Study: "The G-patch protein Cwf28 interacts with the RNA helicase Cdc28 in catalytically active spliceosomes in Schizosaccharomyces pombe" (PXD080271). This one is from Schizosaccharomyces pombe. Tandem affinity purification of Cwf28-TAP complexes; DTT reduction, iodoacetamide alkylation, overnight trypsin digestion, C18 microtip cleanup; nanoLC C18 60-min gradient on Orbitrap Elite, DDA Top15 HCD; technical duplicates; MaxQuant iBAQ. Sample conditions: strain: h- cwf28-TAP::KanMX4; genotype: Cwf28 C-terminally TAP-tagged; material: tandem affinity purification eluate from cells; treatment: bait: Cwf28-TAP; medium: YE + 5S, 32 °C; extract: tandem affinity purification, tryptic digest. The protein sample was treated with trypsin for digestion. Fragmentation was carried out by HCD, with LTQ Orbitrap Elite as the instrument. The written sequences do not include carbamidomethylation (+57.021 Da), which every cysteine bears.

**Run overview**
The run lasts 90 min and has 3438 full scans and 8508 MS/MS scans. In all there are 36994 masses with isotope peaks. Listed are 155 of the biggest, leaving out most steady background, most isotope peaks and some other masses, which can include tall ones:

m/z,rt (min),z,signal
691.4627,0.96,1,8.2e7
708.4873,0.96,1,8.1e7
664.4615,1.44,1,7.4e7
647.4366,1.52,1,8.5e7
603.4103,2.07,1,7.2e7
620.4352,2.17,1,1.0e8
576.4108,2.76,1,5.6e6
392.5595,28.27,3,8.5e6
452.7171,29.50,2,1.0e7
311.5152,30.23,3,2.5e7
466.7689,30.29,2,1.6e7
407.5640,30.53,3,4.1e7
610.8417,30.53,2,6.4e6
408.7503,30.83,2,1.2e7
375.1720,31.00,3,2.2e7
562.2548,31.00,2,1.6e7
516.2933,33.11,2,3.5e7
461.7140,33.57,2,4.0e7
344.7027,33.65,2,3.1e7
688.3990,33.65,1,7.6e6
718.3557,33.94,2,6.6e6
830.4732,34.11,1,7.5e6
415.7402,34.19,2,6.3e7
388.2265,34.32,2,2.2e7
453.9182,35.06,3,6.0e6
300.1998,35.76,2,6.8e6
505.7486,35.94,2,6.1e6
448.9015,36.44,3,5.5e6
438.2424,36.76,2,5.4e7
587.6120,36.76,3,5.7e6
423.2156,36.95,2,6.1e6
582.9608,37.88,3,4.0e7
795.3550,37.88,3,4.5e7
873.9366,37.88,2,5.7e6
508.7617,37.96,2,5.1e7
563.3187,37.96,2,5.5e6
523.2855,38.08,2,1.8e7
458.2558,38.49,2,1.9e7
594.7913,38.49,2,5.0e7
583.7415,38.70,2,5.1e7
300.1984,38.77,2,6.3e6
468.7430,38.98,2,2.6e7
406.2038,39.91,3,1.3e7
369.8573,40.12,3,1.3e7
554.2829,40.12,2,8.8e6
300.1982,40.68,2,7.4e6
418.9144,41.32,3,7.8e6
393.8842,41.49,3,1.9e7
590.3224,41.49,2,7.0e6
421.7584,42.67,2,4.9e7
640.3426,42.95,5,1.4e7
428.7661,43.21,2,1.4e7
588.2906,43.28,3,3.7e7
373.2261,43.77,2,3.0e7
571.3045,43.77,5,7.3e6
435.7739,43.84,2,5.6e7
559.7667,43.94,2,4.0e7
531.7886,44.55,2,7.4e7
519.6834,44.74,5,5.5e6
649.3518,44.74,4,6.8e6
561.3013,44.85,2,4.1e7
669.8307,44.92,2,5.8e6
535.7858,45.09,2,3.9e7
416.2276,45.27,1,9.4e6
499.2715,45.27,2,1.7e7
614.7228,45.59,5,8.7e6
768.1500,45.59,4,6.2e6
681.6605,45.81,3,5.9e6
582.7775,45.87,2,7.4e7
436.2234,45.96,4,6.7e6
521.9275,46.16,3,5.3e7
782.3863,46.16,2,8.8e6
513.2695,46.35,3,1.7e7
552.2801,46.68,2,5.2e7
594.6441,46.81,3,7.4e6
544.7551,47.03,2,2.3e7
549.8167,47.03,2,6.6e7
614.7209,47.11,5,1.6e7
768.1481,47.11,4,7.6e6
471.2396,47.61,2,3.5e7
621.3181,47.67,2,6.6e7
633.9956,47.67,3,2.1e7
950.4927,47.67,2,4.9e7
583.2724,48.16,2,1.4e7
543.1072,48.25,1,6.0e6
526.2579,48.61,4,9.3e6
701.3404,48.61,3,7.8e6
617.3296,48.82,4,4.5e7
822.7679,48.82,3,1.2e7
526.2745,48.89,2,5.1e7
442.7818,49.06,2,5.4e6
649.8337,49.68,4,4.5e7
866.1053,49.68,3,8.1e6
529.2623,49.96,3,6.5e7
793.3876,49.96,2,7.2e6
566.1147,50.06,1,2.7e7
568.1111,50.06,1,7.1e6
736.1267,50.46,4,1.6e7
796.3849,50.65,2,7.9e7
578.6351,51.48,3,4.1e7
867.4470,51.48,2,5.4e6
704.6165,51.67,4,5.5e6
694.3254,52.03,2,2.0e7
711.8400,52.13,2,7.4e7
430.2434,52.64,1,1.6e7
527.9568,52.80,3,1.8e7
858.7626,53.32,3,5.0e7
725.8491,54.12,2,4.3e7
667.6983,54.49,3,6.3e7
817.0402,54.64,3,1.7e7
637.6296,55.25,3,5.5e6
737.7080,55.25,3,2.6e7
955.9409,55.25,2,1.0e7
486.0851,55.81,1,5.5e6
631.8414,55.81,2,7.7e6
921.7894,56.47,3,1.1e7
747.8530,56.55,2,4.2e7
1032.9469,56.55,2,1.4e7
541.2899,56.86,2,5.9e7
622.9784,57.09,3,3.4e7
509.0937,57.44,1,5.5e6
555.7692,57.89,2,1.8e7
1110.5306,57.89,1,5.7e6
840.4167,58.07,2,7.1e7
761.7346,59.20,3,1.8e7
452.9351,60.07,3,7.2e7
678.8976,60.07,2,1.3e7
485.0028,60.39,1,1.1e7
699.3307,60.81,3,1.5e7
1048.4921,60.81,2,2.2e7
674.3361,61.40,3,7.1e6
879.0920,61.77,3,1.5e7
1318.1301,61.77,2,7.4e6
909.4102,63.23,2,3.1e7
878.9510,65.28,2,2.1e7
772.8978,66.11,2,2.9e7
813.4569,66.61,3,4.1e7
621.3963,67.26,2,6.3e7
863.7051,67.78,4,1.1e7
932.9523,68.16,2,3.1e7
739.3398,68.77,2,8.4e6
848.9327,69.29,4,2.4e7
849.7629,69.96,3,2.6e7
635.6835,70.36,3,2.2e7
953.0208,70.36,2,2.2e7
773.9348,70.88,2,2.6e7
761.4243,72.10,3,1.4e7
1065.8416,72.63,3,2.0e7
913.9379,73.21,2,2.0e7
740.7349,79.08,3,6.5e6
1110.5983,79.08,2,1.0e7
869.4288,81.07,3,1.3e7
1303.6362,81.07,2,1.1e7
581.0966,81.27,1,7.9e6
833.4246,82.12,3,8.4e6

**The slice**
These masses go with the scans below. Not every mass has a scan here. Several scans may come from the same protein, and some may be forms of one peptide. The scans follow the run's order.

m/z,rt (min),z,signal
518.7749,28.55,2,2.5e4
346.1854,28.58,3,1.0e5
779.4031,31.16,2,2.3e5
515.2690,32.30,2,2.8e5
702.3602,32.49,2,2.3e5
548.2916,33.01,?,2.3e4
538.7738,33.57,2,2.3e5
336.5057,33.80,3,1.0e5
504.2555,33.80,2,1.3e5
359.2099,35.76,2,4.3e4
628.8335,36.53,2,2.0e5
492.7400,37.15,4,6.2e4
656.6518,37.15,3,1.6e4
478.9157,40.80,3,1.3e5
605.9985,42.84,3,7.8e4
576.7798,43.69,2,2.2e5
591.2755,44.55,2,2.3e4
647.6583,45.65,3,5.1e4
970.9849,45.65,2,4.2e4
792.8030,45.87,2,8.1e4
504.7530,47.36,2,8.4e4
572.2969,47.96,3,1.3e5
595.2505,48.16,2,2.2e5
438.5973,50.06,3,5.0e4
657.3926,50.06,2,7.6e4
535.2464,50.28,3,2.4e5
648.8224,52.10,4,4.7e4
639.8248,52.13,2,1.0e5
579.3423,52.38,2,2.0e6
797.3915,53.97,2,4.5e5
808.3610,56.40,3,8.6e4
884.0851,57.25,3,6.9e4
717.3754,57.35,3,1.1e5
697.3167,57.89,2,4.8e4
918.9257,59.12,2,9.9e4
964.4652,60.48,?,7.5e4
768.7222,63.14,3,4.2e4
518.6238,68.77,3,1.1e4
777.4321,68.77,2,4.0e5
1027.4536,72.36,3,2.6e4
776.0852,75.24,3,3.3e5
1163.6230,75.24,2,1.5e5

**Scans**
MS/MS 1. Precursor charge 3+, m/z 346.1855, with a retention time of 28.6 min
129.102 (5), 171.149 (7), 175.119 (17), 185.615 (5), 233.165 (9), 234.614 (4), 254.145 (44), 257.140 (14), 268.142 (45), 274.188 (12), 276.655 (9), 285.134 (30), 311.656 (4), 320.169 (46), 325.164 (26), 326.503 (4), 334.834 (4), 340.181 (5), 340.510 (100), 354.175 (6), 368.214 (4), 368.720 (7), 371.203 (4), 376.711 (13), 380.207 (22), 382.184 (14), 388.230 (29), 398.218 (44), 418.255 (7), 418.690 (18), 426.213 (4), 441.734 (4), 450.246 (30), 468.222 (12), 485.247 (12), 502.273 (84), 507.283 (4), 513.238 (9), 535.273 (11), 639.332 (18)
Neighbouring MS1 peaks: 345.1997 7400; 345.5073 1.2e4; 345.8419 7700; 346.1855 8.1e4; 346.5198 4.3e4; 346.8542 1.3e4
Candidates:
#1 HFIHNNVR	high, 99%
Source protein: Serine/threonine-protein phosphatase 2B catalytic subunit (ppb1, Q12705)
Marked peaks:
mz,ion
175.119,y1
274.188,y2
388.230,y3
502.273,y4
639.332,y5
320.169,y5++
376.711,y6++
450.246,y7++
285.134,b2
398.218,b3
535.273,b4
268.142,b4++
325.164,b5++
382.184,b6++
371.203,y3-NH3
485.247,y4-NH3
311.656,y5-NH3++
441.734,y7-NH3++
380.207,b3-H2O
257.140,a2
507.283,a4
340.181,prec-H2O+++
340.510,prec-NH3+++

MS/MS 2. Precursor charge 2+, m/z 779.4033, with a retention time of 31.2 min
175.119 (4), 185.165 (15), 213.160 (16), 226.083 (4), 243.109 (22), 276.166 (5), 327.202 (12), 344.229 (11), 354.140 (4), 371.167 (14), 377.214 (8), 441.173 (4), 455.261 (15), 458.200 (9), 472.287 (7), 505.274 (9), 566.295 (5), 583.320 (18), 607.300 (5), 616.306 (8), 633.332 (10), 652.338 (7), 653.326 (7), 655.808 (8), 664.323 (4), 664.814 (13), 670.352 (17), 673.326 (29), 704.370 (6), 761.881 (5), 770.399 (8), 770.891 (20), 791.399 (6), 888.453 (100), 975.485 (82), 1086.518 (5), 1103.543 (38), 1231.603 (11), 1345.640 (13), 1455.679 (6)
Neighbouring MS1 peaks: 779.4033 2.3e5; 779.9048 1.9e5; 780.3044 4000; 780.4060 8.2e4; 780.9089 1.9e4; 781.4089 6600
Candidates:
#1 IVNQQSPSAQQTTR	high, 99%
Source protein: GYF domain-containing protein mpd2 (mpd2, O36025)
Marked peaks:
mz,ion
175.119,y1
276.166,y2
377.214,y3
505.274,y4
633.332,y5
704.370,y6
791.399,y7
888.453,y8
975.485,y9
1103.543,y10
1231.603,y11
616.306,y11++
1345.640,y12
673.326,y12++
213.160,b2
327.202,b3
455.261,b4
583.320,b5
670.352,b6
1086.518,y10-NH3
607.300,y11-H2O++
664.323,y12-H2O++
664.814,y12-NH3++
566.295,b5-NH3
652.338,b6-H2O
653.326,b6-NH3
185.165,a2
770.399,prec-H2O++
770.891,prec-NH3++
243.109,int(NQ)
371.167,int(NQQ)
458.200,int(NQQS)

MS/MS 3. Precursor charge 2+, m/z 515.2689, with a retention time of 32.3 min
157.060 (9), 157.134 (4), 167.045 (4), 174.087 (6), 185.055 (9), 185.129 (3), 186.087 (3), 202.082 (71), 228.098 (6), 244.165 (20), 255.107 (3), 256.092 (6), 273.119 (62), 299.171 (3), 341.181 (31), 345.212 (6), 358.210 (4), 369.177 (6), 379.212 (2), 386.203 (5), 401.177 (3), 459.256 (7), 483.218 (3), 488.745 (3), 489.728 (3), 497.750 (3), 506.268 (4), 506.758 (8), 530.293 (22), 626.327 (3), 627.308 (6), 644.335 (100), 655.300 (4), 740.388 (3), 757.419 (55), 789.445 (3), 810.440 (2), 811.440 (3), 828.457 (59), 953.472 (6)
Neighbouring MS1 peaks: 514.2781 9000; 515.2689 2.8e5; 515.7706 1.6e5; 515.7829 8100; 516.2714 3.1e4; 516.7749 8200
Candidates:
#1 SNALNANTPK	high, 99%
Source protein: GYF domain-containing protein mpd2 (mpd2, O36025)
Marked peaks:
mz,ion
244.165,y2
345.212,y3
459.256,y4
530.293,y5
644.335,y6
757.419,y7
379.212,y7++
828.457,y8
202.082,b2
273.119,b3
386.203,b4
626.327,y6-H2O
627.308,y6-NH3
740.388,y7-NH3
810.440,y8-H2O
185.055,b2-NH3
255.107,b3-H2O
256.092,b3-NH3
369.177,b4-NH3
483.218,b5-NH3
174.087,a2
358.210,a4
506.268,prec-H2O++
506.758,prec-NH3++
157.134,int(AL-CO)
185.129,int(AL)
186.087,int(NA)
299.171,int(NAL)
401.177,int(NANT)

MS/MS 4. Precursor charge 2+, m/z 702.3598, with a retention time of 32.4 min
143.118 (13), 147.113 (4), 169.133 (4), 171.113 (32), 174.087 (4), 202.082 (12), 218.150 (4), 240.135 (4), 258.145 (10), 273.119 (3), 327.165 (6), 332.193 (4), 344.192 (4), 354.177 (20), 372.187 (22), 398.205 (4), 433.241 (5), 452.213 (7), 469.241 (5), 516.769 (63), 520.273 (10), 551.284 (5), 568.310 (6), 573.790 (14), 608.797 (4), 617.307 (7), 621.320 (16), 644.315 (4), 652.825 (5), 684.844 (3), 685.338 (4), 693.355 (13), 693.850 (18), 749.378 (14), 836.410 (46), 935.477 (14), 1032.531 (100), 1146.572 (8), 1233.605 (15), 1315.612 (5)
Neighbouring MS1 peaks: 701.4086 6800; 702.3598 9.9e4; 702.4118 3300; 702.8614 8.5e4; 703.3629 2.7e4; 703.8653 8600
Candidates:
#1 VASNPVSQTSTNAK	high, 99%
Source protein: GYF domain-containing protein mpd2 (mpd2, O36025)
Marked peaks:
mz,ion
147.113,y1
218.150,y2
332.193,y3
433.241,y4
520.273,y5
621.320,y6
749.378,y7
836.410,y8
935.477,y9
1032.531,y10
516.769,y10++
1146.572,y11
573.790,y11++
1233.605,y12
617.307,y12++
652.825,y13++
171.113,b2
258.145,b3
372.187,b4
469.241,b5
568.310,b6
608.797,y12-NH3++
644.315,y13-NH3++
240.135,b3-H2O
354.177,b4-H2O
452.213,b5-NH3
551.284,b6-NH3
143.118,a2
344.192,a4
693.355,prec-H2O++
693.850,prec-NH3++
174.087,int(SN-CO)
202.082,int(SN)
273.119,int(ASN)
398.205,int(SNPV)

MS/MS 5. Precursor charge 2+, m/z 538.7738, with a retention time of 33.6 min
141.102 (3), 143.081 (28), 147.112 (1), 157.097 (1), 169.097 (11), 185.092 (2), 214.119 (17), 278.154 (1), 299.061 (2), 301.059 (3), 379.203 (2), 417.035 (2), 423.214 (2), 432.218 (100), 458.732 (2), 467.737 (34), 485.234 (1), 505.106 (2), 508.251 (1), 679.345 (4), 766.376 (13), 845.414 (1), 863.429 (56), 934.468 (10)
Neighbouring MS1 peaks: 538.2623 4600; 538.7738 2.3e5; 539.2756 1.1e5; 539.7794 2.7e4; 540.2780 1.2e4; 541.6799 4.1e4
Candidates:
#1 AAAPSSNVTMK	high, 99%
Source protein: GYF domain-containing protein mpd2 (mpd2, O36025)
Marked peaks:
mz,ion
147.112,y1
278.154,y2
379.203,y3
679.345,y6
766.376,y7
863.429,y8
432.218,y8++
934.468,y9
467.737,y9++
143.081,b2
214.119,b3
485.234,b6
845.414,y8-H2O
423.214,y8-H2O++
458.732,y9-H2O++
141.102,int(AP-CO)
157.097,int(PS-CO)
169.097,int(AP)
185.092,int(PS)

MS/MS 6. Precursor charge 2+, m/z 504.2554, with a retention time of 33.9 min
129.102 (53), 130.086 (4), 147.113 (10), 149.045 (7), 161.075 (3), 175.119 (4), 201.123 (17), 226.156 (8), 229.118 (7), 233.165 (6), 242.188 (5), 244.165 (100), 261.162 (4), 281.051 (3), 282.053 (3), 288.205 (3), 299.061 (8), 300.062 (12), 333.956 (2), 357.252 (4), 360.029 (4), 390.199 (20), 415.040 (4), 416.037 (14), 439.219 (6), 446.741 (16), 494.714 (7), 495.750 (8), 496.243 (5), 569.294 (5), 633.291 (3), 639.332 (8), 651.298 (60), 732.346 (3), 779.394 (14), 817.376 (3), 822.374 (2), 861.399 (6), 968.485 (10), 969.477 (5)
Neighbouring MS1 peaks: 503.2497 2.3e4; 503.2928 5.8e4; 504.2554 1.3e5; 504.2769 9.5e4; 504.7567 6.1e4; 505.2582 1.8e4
Candidates:
#1 DLKPDYEK	high, 99%
Source protein: Pre-mRNA-splicing factor syf2 (syf2, O59733)
Marked peaks:
mz,ion
147.113,y1
439.219,y3
651.298,y5
779.394,y6
390.199,y6++
446.741,y7++
229.118,b2
569.294,b5
861.399,b7
129.102,y1-H2O
130.086,y1-NH3
633.291,y5-H2O
201.123,a2

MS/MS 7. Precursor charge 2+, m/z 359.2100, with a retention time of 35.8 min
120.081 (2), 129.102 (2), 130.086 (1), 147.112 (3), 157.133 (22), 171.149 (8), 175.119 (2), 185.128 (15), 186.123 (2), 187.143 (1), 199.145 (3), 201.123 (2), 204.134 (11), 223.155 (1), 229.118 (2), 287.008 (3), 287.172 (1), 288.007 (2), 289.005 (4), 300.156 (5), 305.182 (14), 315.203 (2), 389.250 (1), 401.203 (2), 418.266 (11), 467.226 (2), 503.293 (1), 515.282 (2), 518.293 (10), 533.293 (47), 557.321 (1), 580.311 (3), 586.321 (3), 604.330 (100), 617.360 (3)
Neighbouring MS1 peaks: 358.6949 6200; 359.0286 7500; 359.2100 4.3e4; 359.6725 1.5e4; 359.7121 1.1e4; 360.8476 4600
Candidates:
#1 IADLTGK	high, 99%
Source protein: GYF domain-containing protein mpd2 (mpd2, O36025)
Marked peaks:
mz,ion
147.112,y1
204.134,y2
305.182,y3
418.266,y4
533.293,y5
604.330,y6
185.128,b2
300.156,b3
129.102,y1-H2O
130.086,y1-NH3
186.123,y2-H2O
287.172,y3-H2O
201.123,y4-NH3++
515.282,y5-H2O
586.321,y6-H2O
157.133,a2
229.118,int(DL)
401.203,int(ADLT)

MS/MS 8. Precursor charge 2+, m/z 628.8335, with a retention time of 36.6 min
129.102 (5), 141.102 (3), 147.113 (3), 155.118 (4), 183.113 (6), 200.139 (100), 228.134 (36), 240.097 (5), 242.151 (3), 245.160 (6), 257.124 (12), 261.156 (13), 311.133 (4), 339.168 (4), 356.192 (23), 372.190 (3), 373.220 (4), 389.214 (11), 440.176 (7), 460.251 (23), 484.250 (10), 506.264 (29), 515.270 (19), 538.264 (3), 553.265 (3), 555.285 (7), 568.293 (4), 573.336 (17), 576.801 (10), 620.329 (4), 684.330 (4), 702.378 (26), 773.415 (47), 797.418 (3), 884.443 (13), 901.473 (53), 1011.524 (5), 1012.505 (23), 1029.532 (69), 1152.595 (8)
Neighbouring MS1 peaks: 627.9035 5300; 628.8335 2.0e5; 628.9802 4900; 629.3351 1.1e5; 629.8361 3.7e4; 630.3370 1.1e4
Candidates:
#1 NIQQAELAQNK	high, 99%
Source protein: GYF domain-containing protein mpd2 (mpd2, O36025)
Marked peaks:
mz,ion
147.113,y1
261.156,y2
389.214,y3
460.251,y4
573.336,y5
702.378,y6
773.415,y7
901.473,y8
1029.532,y9
515.270,y9++
228.134,b2
356.192,b3
484.250,b4
555.285,b5
684.330,b6
797.418,b7
129.102,y1-H2O
372.190,y3-NH3
884.443,y8-NH3
1011.524,y9-H2O
1012.505,y9-NH3
506.264,y9-H2O++
339.168,b3-NH3
538.264,b5-NH3
200.139,a2
242.151,int(IQ)
257.124,int(QQ)

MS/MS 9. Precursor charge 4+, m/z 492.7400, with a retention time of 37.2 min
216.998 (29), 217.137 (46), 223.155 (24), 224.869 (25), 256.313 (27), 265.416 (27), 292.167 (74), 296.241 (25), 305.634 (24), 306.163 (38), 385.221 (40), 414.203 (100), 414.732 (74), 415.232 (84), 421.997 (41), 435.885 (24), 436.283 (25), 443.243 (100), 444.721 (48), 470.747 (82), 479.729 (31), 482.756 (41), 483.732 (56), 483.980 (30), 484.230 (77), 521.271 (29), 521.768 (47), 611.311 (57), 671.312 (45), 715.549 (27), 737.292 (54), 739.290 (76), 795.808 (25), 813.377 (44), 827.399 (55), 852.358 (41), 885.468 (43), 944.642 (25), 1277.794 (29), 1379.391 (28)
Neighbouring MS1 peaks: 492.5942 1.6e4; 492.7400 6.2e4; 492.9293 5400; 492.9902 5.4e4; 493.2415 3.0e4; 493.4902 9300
Candidates:
#1 IRDPESDNTIEDTHVAR	fairly high, 90%
Source protein: Uncharacterized protein C1F5.05c (SPAC1F5.05c, Q10060)
Marked peaks:
mz,ion
292.167,y5++
827.399,y7
414.203,y7++
470.747,y8++
521.271,y9++
385.221,b3
611.311,b5
306.163,b5++
813.377,b7

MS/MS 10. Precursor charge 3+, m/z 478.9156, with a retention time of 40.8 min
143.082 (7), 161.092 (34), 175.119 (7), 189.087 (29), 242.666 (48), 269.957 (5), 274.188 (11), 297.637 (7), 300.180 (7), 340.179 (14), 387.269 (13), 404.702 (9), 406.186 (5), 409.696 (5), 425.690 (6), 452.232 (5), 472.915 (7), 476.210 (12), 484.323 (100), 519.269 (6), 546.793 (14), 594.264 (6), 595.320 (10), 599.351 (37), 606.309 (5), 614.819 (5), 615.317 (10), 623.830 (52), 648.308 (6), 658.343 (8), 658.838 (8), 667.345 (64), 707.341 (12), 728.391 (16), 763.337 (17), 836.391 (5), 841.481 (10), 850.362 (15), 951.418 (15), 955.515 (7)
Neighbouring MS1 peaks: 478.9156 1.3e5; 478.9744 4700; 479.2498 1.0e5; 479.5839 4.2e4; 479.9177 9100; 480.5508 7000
Candidates:
#1 TSGPHNLEDPIVR	high, 99%
Source protein: Serine/threonine-protein phosphatase 2B catalytic subunit (ppb1, Q12705)
Marked peaks:
mz,ion
175.119,y1
274.188,y2
387.269,y3
484.323,y4
242.666,y4++
599.351,y5
300.180,y5++
728.391,y6
841.481,y7
955.515,y8
546.793,y9++
595.320,y10++
623.830,y11++
667.345,y12++
189.087,b2
594.264,b6
297.637,b6++
707.341,b7
836.391,b8
951.418,b9
476.210,b9++
614.819,y11-H2O++
615.317,y11-NH3++
658.343,y12-H2O++
658.838,y12-NH3++
409.696,b8-H2O++
161.092,a2
472.915,prec-H2O+++
406.186,int(GPHN)

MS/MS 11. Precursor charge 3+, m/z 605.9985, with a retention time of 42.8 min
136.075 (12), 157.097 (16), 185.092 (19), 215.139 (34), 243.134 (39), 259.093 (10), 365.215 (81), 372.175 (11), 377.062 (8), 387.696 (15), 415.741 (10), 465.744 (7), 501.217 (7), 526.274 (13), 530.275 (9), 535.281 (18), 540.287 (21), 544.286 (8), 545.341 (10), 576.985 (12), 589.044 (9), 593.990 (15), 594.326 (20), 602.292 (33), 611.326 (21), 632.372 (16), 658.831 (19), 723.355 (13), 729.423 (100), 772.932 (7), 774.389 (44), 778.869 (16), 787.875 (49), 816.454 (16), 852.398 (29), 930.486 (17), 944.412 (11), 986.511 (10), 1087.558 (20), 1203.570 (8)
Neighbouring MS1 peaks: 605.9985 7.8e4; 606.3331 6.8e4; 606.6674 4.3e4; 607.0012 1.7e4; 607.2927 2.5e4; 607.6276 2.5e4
Candidates:
#1 SPSTTKPLSSTPSGSLLR	fairly high, 90%
Source protein: Uncharacterized protein C1F5.05c (SPAC1F5.05c, Q10060)
Marked peaks:
mz,ion
545.341,y5
632.372,y6
729.423,y7
365.215,y7++
415.741,y8++
772.932,y15++
816.454,y16++
576.985,y17+++
185.092,b2
986.511,b10
1087.558,b11
544.286,b11++
535.281,b11-H2O++
157.097,a2

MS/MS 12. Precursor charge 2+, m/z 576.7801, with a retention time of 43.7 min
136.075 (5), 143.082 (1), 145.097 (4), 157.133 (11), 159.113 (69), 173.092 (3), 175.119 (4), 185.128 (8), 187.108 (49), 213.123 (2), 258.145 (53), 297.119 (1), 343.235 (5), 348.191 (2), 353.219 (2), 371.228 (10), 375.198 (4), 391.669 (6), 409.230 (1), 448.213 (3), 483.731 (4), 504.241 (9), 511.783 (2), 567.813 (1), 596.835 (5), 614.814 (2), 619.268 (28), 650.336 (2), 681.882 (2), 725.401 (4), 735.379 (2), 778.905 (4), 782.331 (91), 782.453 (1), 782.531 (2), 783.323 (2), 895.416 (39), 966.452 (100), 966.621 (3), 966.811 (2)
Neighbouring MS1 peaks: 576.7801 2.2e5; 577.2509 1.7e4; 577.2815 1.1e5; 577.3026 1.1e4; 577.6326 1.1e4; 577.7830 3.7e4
Candidates:
#1 SVALYDEAER	high, 99%
Source protein: Pre-mRNA-splicing factor syf2 (syf2, O59733)
Marked peaks:
mz,ion
175.119,y1
375.198,y3
504.241,y4
619.268,y5
782.331,y6
391.669,y6++
895.416,y7
448.213,y7++
966.452,y8
483.731,y8++
187.108,b2
258.145,b3
371.228,b4
353.219,b4-H2O
159.113,a2
343.235,a4
157.133,int(AL-CO)
185.128,int(AL)
348.191,int(ALY)
136.075,imm Y

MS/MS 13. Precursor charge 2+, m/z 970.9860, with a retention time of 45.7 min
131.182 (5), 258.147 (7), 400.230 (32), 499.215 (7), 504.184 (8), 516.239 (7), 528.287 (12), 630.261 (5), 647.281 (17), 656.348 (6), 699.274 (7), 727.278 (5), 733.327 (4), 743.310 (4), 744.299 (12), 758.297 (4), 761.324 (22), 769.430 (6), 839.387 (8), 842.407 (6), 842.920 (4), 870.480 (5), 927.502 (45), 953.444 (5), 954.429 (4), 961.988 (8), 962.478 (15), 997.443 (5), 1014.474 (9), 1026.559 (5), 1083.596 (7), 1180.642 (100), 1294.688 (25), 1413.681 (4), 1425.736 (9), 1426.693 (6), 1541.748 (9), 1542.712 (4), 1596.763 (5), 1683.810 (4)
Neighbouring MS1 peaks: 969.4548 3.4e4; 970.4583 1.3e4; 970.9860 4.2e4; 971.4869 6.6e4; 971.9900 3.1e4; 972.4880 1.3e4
Candidates:
#1 SAVSGNMNPGVGTLQQPQR	high, 99%
Source protein: GYF domain-containing protein mpd2 (mpd2, O36025)
Marked peaks:
mz,ion
400.230,y3
528.287,y4
656.348,y5
769.430,y6
870.480,y7
927.502,y8
1026.559,y9
1083.596,y10
1180.642,y11
1294.688,y12
1425.736,y13
1596.763,y15
1683.810,y16
842.407,y16++
258.147,b3
516.239,b6
647.281,b7
761.324,b8
1014.474,b11
1413.681,b15
1541.748,b16
499.215,b6-NH3
630.261,b7-NH3
743.310,b8-H2O
744.299,b8-NH3
997.443,b11-NH3
733.327,a8
961.988,prec-H2O++
962.478,prec-NH3++

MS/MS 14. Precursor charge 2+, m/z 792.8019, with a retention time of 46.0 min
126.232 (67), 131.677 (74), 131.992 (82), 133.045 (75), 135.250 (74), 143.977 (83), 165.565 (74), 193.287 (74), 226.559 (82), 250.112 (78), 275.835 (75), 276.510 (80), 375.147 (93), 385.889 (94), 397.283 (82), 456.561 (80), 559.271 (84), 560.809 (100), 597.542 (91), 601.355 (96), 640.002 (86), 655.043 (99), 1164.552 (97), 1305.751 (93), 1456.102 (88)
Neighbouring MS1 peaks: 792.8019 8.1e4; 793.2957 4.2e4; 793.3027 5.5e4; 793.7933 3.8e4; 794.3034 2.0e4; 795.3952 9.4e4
Candidates: unassigned

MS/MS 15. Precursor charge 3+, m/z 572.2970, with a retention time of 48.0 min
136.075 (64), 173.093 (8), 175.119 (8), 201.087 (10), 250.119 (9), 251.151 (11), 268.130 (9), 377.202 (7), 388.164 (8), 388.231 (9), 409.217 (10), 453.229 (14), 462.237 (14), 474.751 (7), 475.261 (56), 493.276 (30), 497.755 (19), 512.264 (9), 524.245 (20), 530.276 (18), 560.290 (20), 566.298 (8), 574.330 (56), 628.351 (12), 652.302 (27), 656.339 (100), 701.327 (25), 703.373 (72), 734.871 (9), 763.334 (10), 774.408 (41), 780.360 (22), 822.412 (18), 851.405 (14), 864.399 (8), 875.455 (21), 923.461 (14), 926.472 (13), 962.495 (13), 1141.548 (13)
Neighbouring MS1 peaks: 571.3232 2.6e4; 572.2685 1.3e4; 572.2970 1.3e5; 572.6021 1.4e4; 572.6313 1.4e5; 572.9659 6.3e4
Candidates:
#1 HLELYPSTAEVSNVR	high, 99%
Source protein: GYF domain-containing protein mpd2 (mpd2, O36025)
Marked peaks:
mz,ion
175.119,y1
388.231,y3
475.261,y4
574.330,y5
703.373,y6
774.408,y7
875.455,y8
962.495,y9
530.276,y10++
251.151,b2
493.276,b4
656.339,b5
377.202,b6++
1141.548,b10
822.412,b7-H2O
923.461,b8-H2O
462.237,b8-H2O++
497.755,b9-H2O++
566.298,prec-H2O+++
173.093,int(TA)
201.087,int(AE)
136.075,imm Y
Probable co-eluting peptide: MQQIEAYAQQDYAR, 3+, precursor 572.27. Ions: b3 388.164, y3 409.217, y4 524.245, y5 652.302, b6 701.327, y6 780.360, y7 851.405

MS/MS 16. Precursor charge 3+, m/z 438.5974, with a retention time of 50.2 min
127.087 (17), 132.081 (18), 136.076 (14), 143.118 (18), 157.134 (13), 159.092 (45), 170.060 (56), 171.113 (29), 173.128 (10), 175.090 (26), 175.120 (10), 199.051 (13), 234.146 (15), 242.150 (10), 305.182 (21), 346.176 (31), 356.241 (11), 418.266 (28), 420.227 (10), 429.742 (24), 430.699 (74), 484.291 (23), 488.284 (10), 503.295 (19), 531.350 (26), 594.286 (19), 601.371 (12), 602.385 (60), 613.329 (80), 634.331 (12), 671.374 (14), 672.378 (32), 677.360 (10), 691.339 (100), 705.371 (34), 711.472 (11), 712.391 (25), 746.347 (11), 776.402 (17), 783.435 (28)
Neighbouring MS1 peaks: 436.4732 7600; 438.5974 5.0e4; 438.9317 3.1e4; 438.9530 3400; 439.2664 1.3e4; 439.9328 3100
Candidates:
#1 RIVDEVAIIASK	high, 99%
Source protein: Small ribosomal subunit protein eS17B (rps1702, Q9P7J6) (or a close relative)
Marked peaks:
mz,ion
234.146,y2
305.182,y3
418.266,y4
531.350,y5
602.385,y6
484.291,b4
613.329,b5
783.435,b7
127.087,b2-NH3++

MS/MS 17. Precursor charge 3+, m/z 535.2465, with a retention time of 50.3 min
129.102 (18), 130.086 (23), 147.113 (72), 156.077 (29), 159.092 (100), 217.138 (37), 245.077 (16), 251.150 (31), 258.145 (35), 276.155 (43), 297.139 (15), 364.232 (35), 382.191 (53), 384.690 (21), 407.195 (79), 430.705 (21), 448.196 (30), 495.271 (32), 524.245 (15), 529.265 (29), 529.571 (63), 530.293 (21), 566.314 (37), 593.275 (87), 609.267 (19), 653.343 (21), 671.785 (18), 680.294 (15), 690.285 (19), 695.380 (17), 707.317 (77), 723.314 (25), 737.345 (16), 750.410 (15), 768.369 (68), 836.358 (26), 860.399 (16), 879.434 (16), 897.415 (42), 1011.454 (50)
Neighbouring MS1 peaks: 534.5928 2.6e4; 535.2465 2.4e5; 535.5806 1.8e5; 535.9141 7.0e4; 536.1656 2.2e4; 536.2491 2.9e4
Candidates: unassigned

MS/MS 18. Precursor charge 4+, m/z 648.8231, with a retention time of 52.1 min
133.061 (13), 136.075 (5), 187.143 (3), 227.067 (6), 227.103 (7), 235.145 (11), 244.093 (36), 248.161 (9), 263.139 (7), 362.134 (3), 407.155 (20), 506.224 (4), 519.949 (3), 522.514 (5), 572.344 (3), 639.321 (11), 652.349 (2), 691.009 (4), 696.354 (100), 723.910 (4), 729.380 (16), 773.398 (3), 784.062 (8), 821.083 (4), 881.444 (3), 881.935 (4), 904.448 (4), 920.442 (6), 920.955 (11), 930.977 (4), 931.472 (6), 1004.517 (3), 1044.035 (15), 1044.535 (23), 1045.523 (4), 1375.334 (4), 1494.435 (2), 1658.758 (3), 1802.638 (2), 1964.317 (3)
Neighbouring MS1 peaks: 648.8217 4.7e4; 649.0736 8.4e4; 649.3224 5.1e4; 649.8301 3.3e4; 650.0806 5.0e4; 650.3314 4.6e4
Candidates:
#1 DQYVPEVSELEKDKINVDQDTK	fairly high, 90%
Source protein: Small ribosomal subunit protein eS17B (rps1702, Q9P7J6)
Marked peaks:
mz,ion
248.161,y2
652.349,y11++
773.398,y13++
881.444,y15++
930.977,y16++
1044.035,y18++
696.354,y18+++
729.380,y19+++
244.093,b2
407.155,b3
506.224,b4
227.067,b2-NH3
227.103,int(PE)
235.145,int(YV-CO)
263.139,int(YV)
136.075,imm Y
931.472,y16++ iso1
1044.535,y18++ iso1

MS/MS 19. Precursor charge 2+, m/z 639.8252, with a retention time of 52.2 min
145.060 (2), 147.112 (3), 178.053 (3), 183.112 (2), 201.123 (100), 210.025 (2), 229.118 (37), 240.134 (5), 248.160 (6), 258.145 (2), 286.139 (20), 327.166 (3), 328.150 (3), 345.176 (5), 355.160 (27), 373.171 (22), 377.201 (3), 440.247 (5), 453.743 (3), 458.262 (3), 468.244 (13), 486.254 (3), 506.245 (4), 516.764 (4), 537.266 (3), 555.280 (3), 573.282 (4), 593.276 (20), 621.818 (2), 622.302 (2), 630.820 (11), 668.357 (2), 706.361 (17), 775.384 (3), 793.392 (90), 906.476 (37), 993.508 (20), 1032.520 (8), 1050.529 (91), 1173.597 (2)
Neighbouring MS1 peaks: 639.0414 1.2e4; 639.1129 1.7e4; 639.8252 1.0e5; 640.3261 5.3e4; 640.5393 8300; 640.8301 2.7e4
Candidates:
#1 DLGSISLSEETK	high, 99%
Source protein: GYF domain-containing protein mpd2 (mpd2, O36025)
Marked peaks:
mz,ion
147.112,y1
248.160,y2
377.201,y3
506.245,y4
593.276,y5
706.361,y6
793.392,y7
906.476,y8
453.743,y8++
993.508,y9
1050.529,y10
229.118,b2
286.139,b3
373.171,b4
486.254,b5
573.282,b6
775.384,y7-H2O
1032.520,y10-H2O
516.764,y10-H2O++
355.160,b4-H2O
468.244,b5-H2O
555.280,b6-H2O
668.357,b7-H2O
201.123,a2
258.145,a3
345.176,a4
458.262,a5
630.820,prec-H2O++
145.060,int(GS)

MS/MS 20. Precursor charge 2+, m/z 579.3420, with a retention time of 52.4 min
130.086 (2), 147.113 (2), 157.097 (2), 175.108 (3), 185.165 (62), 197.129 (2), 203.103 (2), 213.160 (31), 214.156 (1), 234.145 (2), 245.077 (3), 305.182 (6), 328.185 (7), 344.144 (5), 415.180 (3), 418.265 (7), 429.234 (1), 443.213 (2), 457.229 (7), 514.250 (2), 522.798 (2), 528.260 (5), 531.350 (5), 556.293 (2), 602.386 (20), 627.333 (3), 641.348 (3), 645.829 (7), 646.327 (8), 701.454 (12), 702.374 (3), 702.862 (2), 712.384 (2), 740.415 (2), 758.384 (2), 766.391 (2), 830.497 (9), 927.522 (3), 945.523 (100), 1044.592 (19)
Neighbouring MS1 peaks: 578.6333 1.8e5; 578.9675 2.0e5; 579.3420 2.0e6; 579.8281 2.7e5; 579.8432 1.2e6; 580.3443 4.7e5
Relative to scan 16, the neutral mass is about 156.10 Da lighter. Recurring here: that scan's y2, y3, y4, y5 and y6. Moved by the same mass: scan 16's b4 to 328.185 (b3 here), b5 to 457.229 (b4 here), b7 to 627.333 (b6 here).
Candidates:
#1 IVDEVAIIASK	high, 99%
Source protein: Small ribosomal subunit protein eS17B (rps1702, Q9P7J6) (or a close relative)
Marked peaks:
mz,ion
147.113,y1
234.145,y2
305.182,y3
418.265,y4
531.350,y5
602.386,y6
701.454,y7
830.497,y8
945.523,y9
1044.592,y10
522.798,y10++
213.160,b2
328.185,b3
457.229,b4
556.293,b5
627.333,b6
740.415,b7
130.086,y1-NH3
927.522,y9-H2O
185.165,a2
429.234,a4
245.077,int(DE)
344.144,int(VDE)
415.180,int(DEVA)
443.213,int(VDEV)

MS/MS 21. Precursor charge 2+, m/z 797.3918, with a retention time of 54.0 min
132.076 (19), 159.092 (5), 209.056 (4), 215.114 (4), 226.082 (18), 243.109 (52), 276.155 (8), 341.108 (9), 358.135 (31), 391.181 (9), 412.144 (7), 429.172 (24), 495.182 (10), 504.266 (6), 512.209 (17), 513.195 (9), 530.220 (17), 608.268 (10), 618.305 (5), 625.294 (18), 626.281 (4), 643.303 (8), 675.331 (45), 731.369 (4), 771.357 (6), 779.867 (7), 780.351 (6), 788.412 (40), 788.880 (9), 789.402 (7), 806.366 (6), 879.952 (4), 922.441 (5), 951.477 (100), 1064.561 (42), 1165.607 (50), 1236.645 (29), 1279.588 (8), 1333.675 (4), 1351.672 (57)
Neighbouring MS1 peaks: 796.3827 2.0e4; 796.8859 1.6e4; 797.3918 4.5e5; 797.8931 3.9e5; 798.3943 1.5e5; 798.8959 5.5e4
Candidates:
#1 NQDATIYLGNLDEK	high, 99%
Source protein: Spliceosome-associated protein 49 (sap49, O14102)
Marked peaks:
mz,ion
276.155,y2
391.181,y3
504.266,y4
618.305,y5
675.331,y6
788.412,y7
951.477,y8
1064.561,y9
1165.607,y10
1236.645,y11
1351.672,y12
243.109,b2
358.135,b3
429.172,b4
530.220,b5
643.303,b6
806.366,b7
731.369,y13-H2O++
226.082,b2-NH3
341.108,b3-NH3
412.144,b4-NH3
512.209,b5-H2O
513.195,b5-NH3
625.294,b6-H2O
626.281,b6-NH3
215.114,a2
788.880,prec-NH3++

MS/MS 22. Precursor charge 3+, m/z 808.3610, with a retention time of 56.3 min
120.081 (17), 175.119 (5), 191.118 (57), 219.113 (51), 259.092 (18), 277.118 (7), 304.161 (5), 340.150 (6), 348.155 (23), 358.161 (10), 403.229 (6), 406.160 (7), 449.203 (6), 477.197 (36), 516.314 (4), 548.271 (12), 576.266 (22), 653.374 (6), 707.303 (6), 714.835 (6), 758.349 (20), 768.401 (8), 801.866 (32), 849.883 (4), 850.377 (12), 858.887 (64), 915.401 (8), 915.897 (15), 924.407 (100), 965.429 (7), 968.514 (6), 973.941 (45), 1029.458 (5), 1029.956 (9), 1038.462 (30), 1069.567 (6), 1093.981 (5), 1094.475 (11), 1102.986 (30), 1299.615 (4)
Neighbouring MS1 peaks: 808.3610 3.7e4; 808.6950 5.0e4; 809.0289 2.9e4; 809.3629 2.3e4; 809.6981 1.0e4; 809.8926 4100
Candidates:
#1 AFEEVMNSSEDDTSIDHLVER	high, 99%
Source protein: Serine/threonine-protein phosphatase 2B catalytic subunit (ppb1, Q12705)
Marked peaks:
mz,ion
175.119,y1
304.161,y2
403.229,y3
516.314,y4
653.374,y5
768.401,y6
968.514,y8
1069.567,y9
1299.615,y11
714.835,y12++
758.349,y13++
801.866,y14++
858.887,y15++
924.407,y16++
973.941,y17++
1038.462,y18++
1102.986,y19++
219.113,b2
348.155,b3
477.197,b4
576.266,b5
707.303,b6
849.883,y15-H2O++
850.377,y15-NH3++
915.401,y16-H2O++
915.897,y16-NH3++
965.429,y17-NH3++
1029.458,y18-H2O++
1029.956,y18-NH3++
1093.981,y19-H2O++
1094.475,y19-NH3++
191.118,a2
449.203,a4
548.271,a5
259.092,int(EE)
277.118,int(FE)
340.150,int(EEV-H2O)
358.161,int(EEV)
406.160,int(FEE)
120.081,imm F

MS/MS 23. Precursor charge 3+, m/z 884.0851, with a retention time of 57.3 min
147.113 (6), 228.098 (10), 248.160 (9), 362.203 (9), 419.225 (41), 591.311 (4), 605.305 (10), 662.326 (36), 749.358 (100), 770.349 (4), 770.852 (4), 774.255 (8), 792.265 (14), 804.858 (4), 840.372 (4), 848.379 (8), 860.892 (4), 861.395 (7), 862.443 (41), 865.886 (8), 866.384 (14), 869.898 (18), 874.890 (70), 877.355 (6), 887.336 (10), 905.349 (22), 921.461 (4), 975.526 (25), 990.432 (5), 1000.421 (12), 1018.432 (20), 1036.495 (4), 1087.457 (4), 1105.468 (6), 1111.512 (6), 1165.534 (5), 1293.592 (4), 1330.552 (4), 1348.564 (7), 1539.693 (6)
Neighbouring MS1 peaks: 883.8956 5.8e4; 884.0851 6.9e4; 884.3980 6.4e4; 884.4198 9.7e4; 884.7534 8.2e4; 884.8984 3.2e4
Candidates:
#1 NQAPSHDFTIFVQEDGSSVSTLDR	fairly high, 90%
Source protein: Serine/threonine-protein phosphatase 2B catalytic subunit (ppb1, Q12705)
Marked peaks:
mz,ion
591.311,y5
921.461,y9
1036.495,y10
1165.534,y11
1293.592,y12
1111.512,b10

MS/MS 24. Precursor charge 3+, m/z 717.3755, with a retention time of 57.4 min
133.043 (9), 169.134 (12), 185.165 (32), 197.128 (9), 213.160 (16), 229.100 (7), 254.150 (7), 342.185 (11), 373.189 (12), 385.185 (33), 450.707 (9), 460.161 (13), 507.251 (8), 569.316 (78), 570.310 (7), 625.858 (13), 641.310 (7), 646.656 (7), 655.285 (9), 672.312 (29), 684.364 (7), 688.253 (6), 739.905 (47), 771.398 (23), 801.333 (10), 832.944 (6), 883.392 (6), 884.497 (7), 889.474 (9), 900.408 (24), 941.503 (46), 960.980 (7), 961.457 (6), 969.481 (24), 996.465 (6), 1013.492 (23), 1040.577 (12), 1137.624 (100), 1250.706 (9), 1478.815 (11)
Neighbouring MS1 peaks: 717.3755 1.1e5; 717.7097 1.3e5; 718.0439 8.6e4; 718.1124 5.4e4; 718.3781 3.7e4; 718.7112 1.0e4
Candidates:
#1 VLCNGQPMLPVGLSDIAHTK	high, 99%
Source protein: Casein kinase II subunit beta (ckb1, P40232)
Marked peaks:
mz,ion
684.364,y6
771.398,y7
941.503,y9
1040.577,y10
1137.624,y11
569.316,y11++
1250.706,y12
625.858,y12++
1478.815,y14
739.905,y14++
889.474,y17++
969.481,y18++
646.656,y18+++
213.160,b2
373.189,b3
672.312,b6
900.408,b8
1013.492,b9
655.285,b6-NH3
996.465,b9-NH3
185.165,a2
169.134,int(PV-CO)
197.128,int(PV)
229.100,int(PM)
254.150,int(PVG)
342.185,int(PML)
460.161,int(CNGQ)
133.043,imm C(cam)

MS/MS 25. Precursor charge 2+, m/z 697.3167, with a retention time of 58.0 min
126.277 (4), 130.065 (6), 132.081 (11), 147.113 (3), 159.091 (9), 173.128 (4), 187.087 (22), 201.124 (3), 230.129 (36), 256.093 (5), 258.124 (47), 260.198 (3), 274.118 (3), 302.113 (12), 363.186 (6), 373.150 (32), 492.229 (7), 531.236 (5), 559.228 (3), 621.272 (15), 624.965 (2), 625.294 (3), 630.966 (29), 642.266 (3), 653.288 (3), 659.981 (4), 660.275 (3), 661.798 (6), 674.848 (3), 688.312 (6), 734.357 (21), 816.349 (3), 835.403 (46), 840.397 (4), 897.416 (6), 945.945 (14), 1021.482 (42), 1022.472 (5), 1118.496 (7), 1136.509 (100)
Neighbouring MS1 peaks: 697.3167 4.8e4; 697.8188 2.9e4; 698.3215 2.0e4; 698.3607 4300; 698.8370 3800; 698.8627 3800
Candidates:
#1 AWDWTIEESEK	high, 99%
Source protein: Pre-mRNA-splicing factor syf2 (syf2, O59733)
Marked peaks:
mz,ion
147.113,y1
363.186,y3
492.229,y4
621.272,y5
734.357,y6
835.403,y7
1021.482,y8
1136.509,y9
661.798,y10++
258.124,b2
373.150,b3
559.228,b4
660.275,b5
653.288,y10-NH3++
642.266,b5-H2O
230.129,a2
531.236,a4
688.312,prec-H2O++
274.118,int(WD-CO)
302.113,int(WD)
159.091,imm W

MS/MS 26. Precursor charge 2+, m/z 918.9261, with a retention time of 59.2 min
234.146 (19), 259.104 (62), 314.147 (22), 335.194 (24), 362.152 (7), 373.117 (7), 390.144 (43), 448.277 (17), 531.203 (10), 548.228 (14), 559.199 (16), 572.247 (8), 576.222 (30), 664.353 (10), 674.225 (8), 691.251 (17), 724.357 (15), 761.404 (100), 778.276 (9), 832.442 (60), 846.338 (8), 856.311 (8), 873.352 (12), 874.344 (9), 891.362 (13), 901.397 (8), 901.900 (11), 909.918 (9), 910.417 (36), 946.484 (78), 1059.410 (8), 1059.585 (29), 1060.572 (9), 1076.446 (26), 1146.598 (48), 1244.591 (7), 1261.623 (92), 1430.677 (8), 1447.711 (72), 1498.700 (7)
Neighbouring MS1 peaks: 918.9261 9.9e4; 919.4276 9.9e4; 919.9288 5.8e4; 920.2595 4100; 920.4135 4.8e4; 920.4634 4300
Candidates:
#1 SGNMWDSLNAPSELTSK	high, 99%
Source protein: GYF domain-containing protein mpd2 (mpd2, O36025)
Marked peaks:
mz,ion
234.146,y2
335.194,y3
448.277,y4
664.353,y6
761.404,y7
832.442,y8
946.484,y9
1146.598,y11
1261.623,y12
1447.711,y13
724.357,y13++
259.104,b3
390.144,b4
576.222,b5
691.251,b6
778.276,b7
891.362,b8
1076.446,b10
1244.591,y12-NH3
1430.677,y13-NH3
373.117,b4-NH3
559.199,b5-NH3
674.225,b6-NH3
873.352,b8-H2O
874.344,b8-NH3
1059.410,b10-NH3
362.152,a4
548.228,a5
909.918,prec-H2O++
910.417,prec-NH3++

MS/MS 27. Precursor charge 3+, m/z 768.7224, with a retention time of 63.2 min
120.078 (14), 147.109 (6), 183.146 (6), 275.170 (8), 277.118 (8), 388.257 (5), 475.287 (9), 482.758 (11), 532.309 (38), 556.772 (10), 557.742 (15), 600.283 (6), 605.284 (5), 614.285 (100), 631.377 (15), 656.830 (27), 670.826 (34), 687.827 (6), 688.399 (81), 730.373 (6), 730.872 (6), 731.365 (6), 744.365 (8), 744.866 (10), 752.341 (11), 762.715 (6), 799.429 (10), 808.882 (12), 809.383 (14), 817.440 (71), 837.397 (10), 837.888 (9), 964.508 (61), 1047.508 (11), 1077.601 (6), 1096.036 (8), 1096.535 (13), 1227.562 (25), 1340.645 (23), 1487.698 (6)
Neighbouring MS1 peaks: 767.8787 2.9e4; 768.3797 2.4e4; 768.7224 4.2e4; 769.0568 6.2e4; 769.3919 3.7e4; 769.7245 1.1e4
Candidates:
#1 LPSVQHSTFDDLFEGVGSLQK	high, 99%
Source protein: Uncharacterized protein C1F5.05c (SPAC1F5.05c, Q10060)
Marked peaks:
mz,ion
275.170,y2
388.257,y3
475.287,y4
532.309,y5
631.377,y6
688.399,y7
817.440,y8
964.508,y9
482.758,y9++
1077.601,y10
1047.508,y19++
1096.036,y20++
556.772,b10++
1227.562,b11
614.285,b11++
1340.645,b12
670.826,b12++
744.365,b13++
808.882,b14++
837.397,b15++
799.429,y8-H2O
605.284,b11-H2O++
762.715,prec-H2O+++
277.118,int(FE)
744.866,b13++ iso1
809.383,b14++ iso1
1096.535,y20++ iso1

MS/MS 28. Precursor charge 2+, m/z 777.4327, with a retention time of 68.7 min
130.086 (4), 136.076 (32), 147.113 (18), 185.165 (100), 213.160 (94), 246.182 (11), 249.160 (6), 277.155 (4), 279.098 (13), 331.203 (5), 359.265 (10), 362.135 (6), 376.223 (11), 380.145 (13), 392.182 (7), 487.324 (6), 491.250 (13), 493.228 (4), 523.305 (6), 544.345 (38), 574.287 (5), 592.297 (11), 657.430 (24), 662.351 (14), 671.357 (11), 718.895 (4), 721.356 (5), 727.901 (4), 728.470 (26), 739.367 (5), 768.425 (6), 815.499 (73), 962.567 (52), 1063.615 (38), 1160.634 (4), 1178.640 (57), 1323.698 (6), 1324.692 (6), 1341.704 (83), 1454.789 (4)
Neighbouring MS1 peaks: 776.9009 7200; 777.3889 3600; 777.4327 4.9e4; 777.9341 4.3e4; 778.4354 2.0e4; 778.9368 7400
Candidates:
#1 VLYDTFSALGQLVK	high, 99%
Source protein: Spliceosome-associated protein 49 (sap49, O14102)
Marked peaks:
mz,ion
147.113,y1
246.182,y2
359.265,y3
487.324,y4
544.345,y5
657.430,y6
728.470,y7
815.499,y8
962.567,y9
1063.615,y10
1178.640,y11
1341.704,y12
671.357,y12++
1454.789,y13
727.901,y13++
213.160,b2
376.223,b3
491.250,b4
592.297,b5
739.367,b6
130.086,y1-NH3
523.305,y10-H2O++
1160.634,y11-H2O
1323.698,y12-H2O
662.351,y12-H2O++
718.895,y13-H2O++
574.287,b5-H2O
721.356,b6-H2O
185.165,a2
768.425,prec-H2O++
249.160,int(LY-CO)
277.155,int(LY)
279.098,int(YD)
362.135,int(YDT-H2O)
380.145,int(YDT)
392.182,int(LYD)
493.228,int(LYDT)
136.076,imm Y
1324.692,y12-H2O iso1

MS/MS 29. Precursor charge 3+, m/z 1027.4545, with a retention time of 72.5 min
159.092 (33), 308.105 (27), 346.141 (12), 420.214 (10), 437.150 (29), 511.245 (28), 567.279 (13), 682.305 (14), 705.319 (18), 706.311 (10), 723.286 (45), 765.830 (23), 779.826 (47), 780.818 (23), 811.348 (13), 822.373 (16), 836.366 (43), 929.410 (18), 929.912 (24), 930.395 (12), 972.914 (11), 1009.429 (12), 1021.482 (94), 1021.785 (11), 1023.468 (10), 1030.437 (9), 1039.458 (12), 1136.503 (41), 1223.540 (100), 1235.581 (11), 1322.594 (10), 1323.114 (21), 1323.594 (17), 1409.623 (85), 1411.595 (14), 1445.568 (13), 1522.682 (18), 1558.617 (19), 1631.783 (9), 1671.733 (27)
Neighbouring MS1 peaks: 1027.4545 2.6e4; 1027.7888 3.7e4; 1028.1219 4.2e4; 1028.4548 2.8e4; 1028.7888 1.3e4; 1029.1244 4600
Candidates:
#1 FCEPPTHGLMCDLLWSDPLEDFGSEK	high, 99%
Source protein: Serine/threonine-protein phosphatase 2B catalytic subunit (ppb1, Q12705)
Marked peaks:
mz,ion
420.214,y4
567.279,y5
682.305,y6
811.348,y7
1021.482,y9
511.245,y9++
1136.503,y10
1223.540,y11
1409.623,y12
705.319,y12++
1322.594,y23++
308.105,b2
437.150,b3
1039.458,b9
1445.568,b12
723.286,b12++
779.826,b13++
1671.733,b14
836.366,b14++
929.410,b15++
972.914,b16++
1030.437,b17++
1021.785,prec-NH3+++
159.092,imm W
929.912,b15++ iso1

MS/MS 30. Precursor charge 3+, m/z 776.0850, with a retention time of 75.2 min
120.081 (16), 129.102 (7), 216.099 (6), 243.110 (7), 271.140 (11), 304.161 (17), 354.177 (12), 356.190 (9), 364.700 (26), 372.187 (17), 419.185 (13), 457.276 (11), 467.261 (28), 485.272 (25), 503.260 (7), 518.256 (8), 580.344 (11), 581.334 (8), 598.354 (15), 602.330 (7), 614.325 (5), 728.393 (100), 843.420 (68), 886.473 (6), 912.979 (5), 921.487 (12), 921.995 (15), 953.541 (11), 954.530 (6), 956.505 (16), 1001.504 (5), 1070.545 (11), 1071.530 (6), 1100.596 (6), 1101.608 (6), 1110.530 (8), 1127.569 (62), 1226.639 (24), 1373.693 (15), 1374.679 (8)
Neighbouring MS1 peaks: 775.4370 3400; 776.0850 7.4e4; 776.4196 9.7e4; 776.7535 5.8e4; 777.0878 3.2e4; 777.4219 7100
Candidates:
#1 GVNTLIGANLFVGNLDPLVDER	high, 99%
Source protein: Spliceosome-associated protein 49 (sap49, O14102)
Marked peaks:
mz,ion
304.161,y2
419.185,y3
518.256,y4
728.393,y6
364.700,y6++
843.420,y7
956.505,y8
1070.545,y9
1127.569,y10
1226.639,y11
1373.693,y12
921.487,y17++
271.140,b3
372.187,b4
485.272,b5
598.354,b6
953.541,b10
356.190,y6-NH3++
1110.530,y10-NH3
912.979,y17-NH3++
354.177,b4-H2O
467.261,b5-H2O
580.344,b6-H2O
581.334,b6-NH3
129.102,a2
457.276,a5
216.099,int(NT)
243.110,int(GAN)
120.081,imm F
921.995,y17++ iso1

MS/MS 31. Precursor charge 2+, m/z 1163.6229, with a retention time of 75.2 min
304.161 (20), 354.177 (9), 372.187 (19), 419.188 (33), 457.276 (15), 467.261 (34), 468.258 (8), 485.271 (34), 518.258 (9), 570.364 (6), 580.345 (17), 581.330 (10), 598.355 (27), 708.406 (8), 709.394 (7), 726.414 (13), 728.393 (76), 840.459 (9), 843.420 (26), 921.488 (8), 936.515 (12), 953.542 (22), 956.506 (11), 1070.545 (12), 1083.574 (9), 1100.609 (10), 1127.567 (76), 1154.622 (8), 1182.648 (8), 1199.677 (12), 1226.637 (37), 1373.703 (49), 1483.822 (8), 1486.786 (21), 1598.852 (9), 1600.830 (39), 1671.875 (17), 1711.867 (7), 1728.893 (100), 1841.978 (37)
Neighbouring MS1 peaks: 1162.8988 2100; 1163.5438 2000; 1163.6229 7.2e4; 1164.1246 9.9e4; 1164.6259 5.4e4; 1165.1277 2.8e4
The same neutral mass as scan 30, in a different charge state and at about the same time. Shared peaks include that scan's y6, y7, y8, y9, y10, y11, y12 and y17++.
Candidates:
#1 GVNTLIGANLFVGNLDPLVDER	high, 99%
Source protein: Spliceosome-associated protein 49 (sap49, O14102)
Marked peaks:
mz,ion
304.161,y2
419.188,y3
518.258,y4
728.393,y6
843.420,y7
956.506,y8
1070.545,y9
1127.567,y10
1226.637,y11
1373.703,y12
1486.786,y13
1600.830,y14
1671.875,y15
1728.893,y16
1841.978,y17
921.488,y17++
372.187,b4
485.271,b5
598.355,b6
726.414,b8
840.459,b9
953.542,b10
1100.609,b11
1199.677,b12
1483.822,b15
1598.852,b16
1711.867,y16-NH3
354.177,b4-H2O
467.261,b5-H2O
580.345,b6-H2O
581.330,b6-NH3
708.406,b8-H2O
709.394,b8-NH3
936.515,b10-NH3
1083.574,b11-NH3
1182.648,b12-NH3
457.276,a5
570.364,a6
1154.622,prec-H2O++

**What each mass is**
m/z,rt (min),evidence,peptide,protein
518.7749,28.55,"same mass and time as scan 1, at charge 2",HFIHNNVR,ppb1
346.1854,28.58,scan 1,HFIHNNVR,ppb1
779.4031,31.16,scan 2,IVNQQSPSAQQTTR,mpd2
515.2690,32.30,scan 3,SNALNANTPK,mpd2
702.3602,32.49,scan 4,VASNPVSQTSTNAK,mpd2
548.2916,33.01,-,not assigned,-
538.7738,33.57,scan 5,AAAPSSNVTMK,mpd2
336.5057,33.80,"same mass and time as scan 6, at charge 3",DLKPDYEK,syf2
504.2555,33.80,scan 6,DLKPDYEK,syf2
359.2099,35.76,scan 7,IADLTGK,mpd2
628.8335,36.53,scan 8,NIQQAELAQNK,mpd2
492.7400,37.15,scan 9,IRDPESDNTIEDTHVAR,SPAC1F5.05c
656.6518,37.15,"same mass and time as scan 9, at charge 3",IRDPESDNTIEDTHVAR,SPAC1F5.05c
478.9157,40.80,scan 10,TSGPHNLEDPIVR,ppb1
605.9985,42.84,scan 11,SPSTTKPLSSTPSGSLLR,SPAC1F5.05c
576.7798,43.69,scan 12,SVALYDEAER,syf2
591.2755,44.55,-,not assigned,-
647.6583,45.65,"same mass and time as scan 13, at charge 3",SAVSGNMNPGVGTLQQPQR,mpd2
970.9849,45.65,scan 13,SAVSGNMNPGVGTLQQPQR,mpd2
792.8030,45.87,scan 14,not assigned,-
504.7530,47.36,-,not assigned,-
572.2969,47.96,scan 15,HLELYPSTAEVSNVR,mpd2
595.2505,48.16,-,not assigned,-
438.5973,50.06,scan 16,RIVDEVAIIASK,rps1702 (or a close relative)
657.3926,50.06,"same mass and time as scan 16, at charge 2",RIVDEVAIIASK,rps1702 (or a close relative)
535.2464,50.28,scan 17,not assigned,-
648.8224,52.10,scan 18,DQYVPEVSELEKDKINVDQDTK,rps1702
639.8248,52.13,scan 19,DLGSISLSEETK,mpd2
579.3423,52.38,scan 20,IVDEVAIIASK,rps1702 (or a close relative)
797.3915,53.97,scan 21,NQDATIYLGNLDEK,sap49
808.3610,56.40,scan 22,AFEEVMNSSEDDTSIDHLVER,ppb1
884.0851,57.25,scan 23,NQAPSHDFTIFVQEDGSSVSTLDR,ppb1
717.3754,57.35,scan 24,VLCNGQPMLPVGLSDIAHTK,ckb1
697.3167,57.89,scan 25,AWDWTIEESEK,syf2
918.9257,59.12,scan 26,SGNMWDSLNAPSELTSK,mpd2
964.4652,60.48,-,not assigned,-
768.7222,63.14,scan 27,LPSVQHSTFDDLFEGVGSLQK,SPAC1F5.05c
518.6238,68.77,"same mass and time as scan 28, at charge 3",VLYDTFSALGQLVK,sap49
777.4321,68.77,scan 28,VLYDTFSALGQLVK,sap49
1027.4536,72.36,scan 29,FCEPPTHGLMCDLLWSDPLEDFGSEK,ppb1
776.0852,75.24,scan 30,GVNTLIGANLFVGNLDPLVDER,sap49
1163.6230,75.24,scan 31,GVNTLIGANLFVGNLDPLVDER,sap49

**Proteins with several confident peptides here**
- Scans 1, 10, 22, 23 and 29: 5 peptides of Serine/threonine-protein phosphatase 2B catalytic subunit (ppb1, Q12705). These scans cover residues 2-14, 20-43, 247-272, 276-283 and 526-546 of its 554 residues.
- Scans 2, 3, 4, 5, 7, 8, 13, 15, 19 and 26: 10 peptides of GYF domain-containing protein mpd2 (mpd2, O36025). These scans cover residues 76-92, 202-220, 487-501, 569-580, 707-720, 756-766, 778-798, 824-837 and 936-942 of its 992 residues.
- Scans 6, 12 and 25: 3 peptides of Pre-mRNA-splicing factor syf2 (syf2, O59733). These scans cover residues 78-88, 122-129 and 143-152 of its 229 residues.
- Scans 9, 11 and 27: 3 peptides of Uncharacterized protein C1F5.05c (SPAC1F5.05c, Q10060). These scans cover residues 14-30 and 103-141 of its 151 residues.
- Scans 16, 18 and 20: 3 peptides of Small ribosomal subunit protein eS17B (rps1702, Q9P7J6). These scans cover residues 33-44 and 82-103 of its 132 residues. 2 of the peptides could also come from a close relative.
- Scans 21, 28, 30 and 31: 3 peptides of Spliceosome-associated protein 49 (sap49, O14102). These scans cover residues 8-21 and 92-127 of its 335 residues.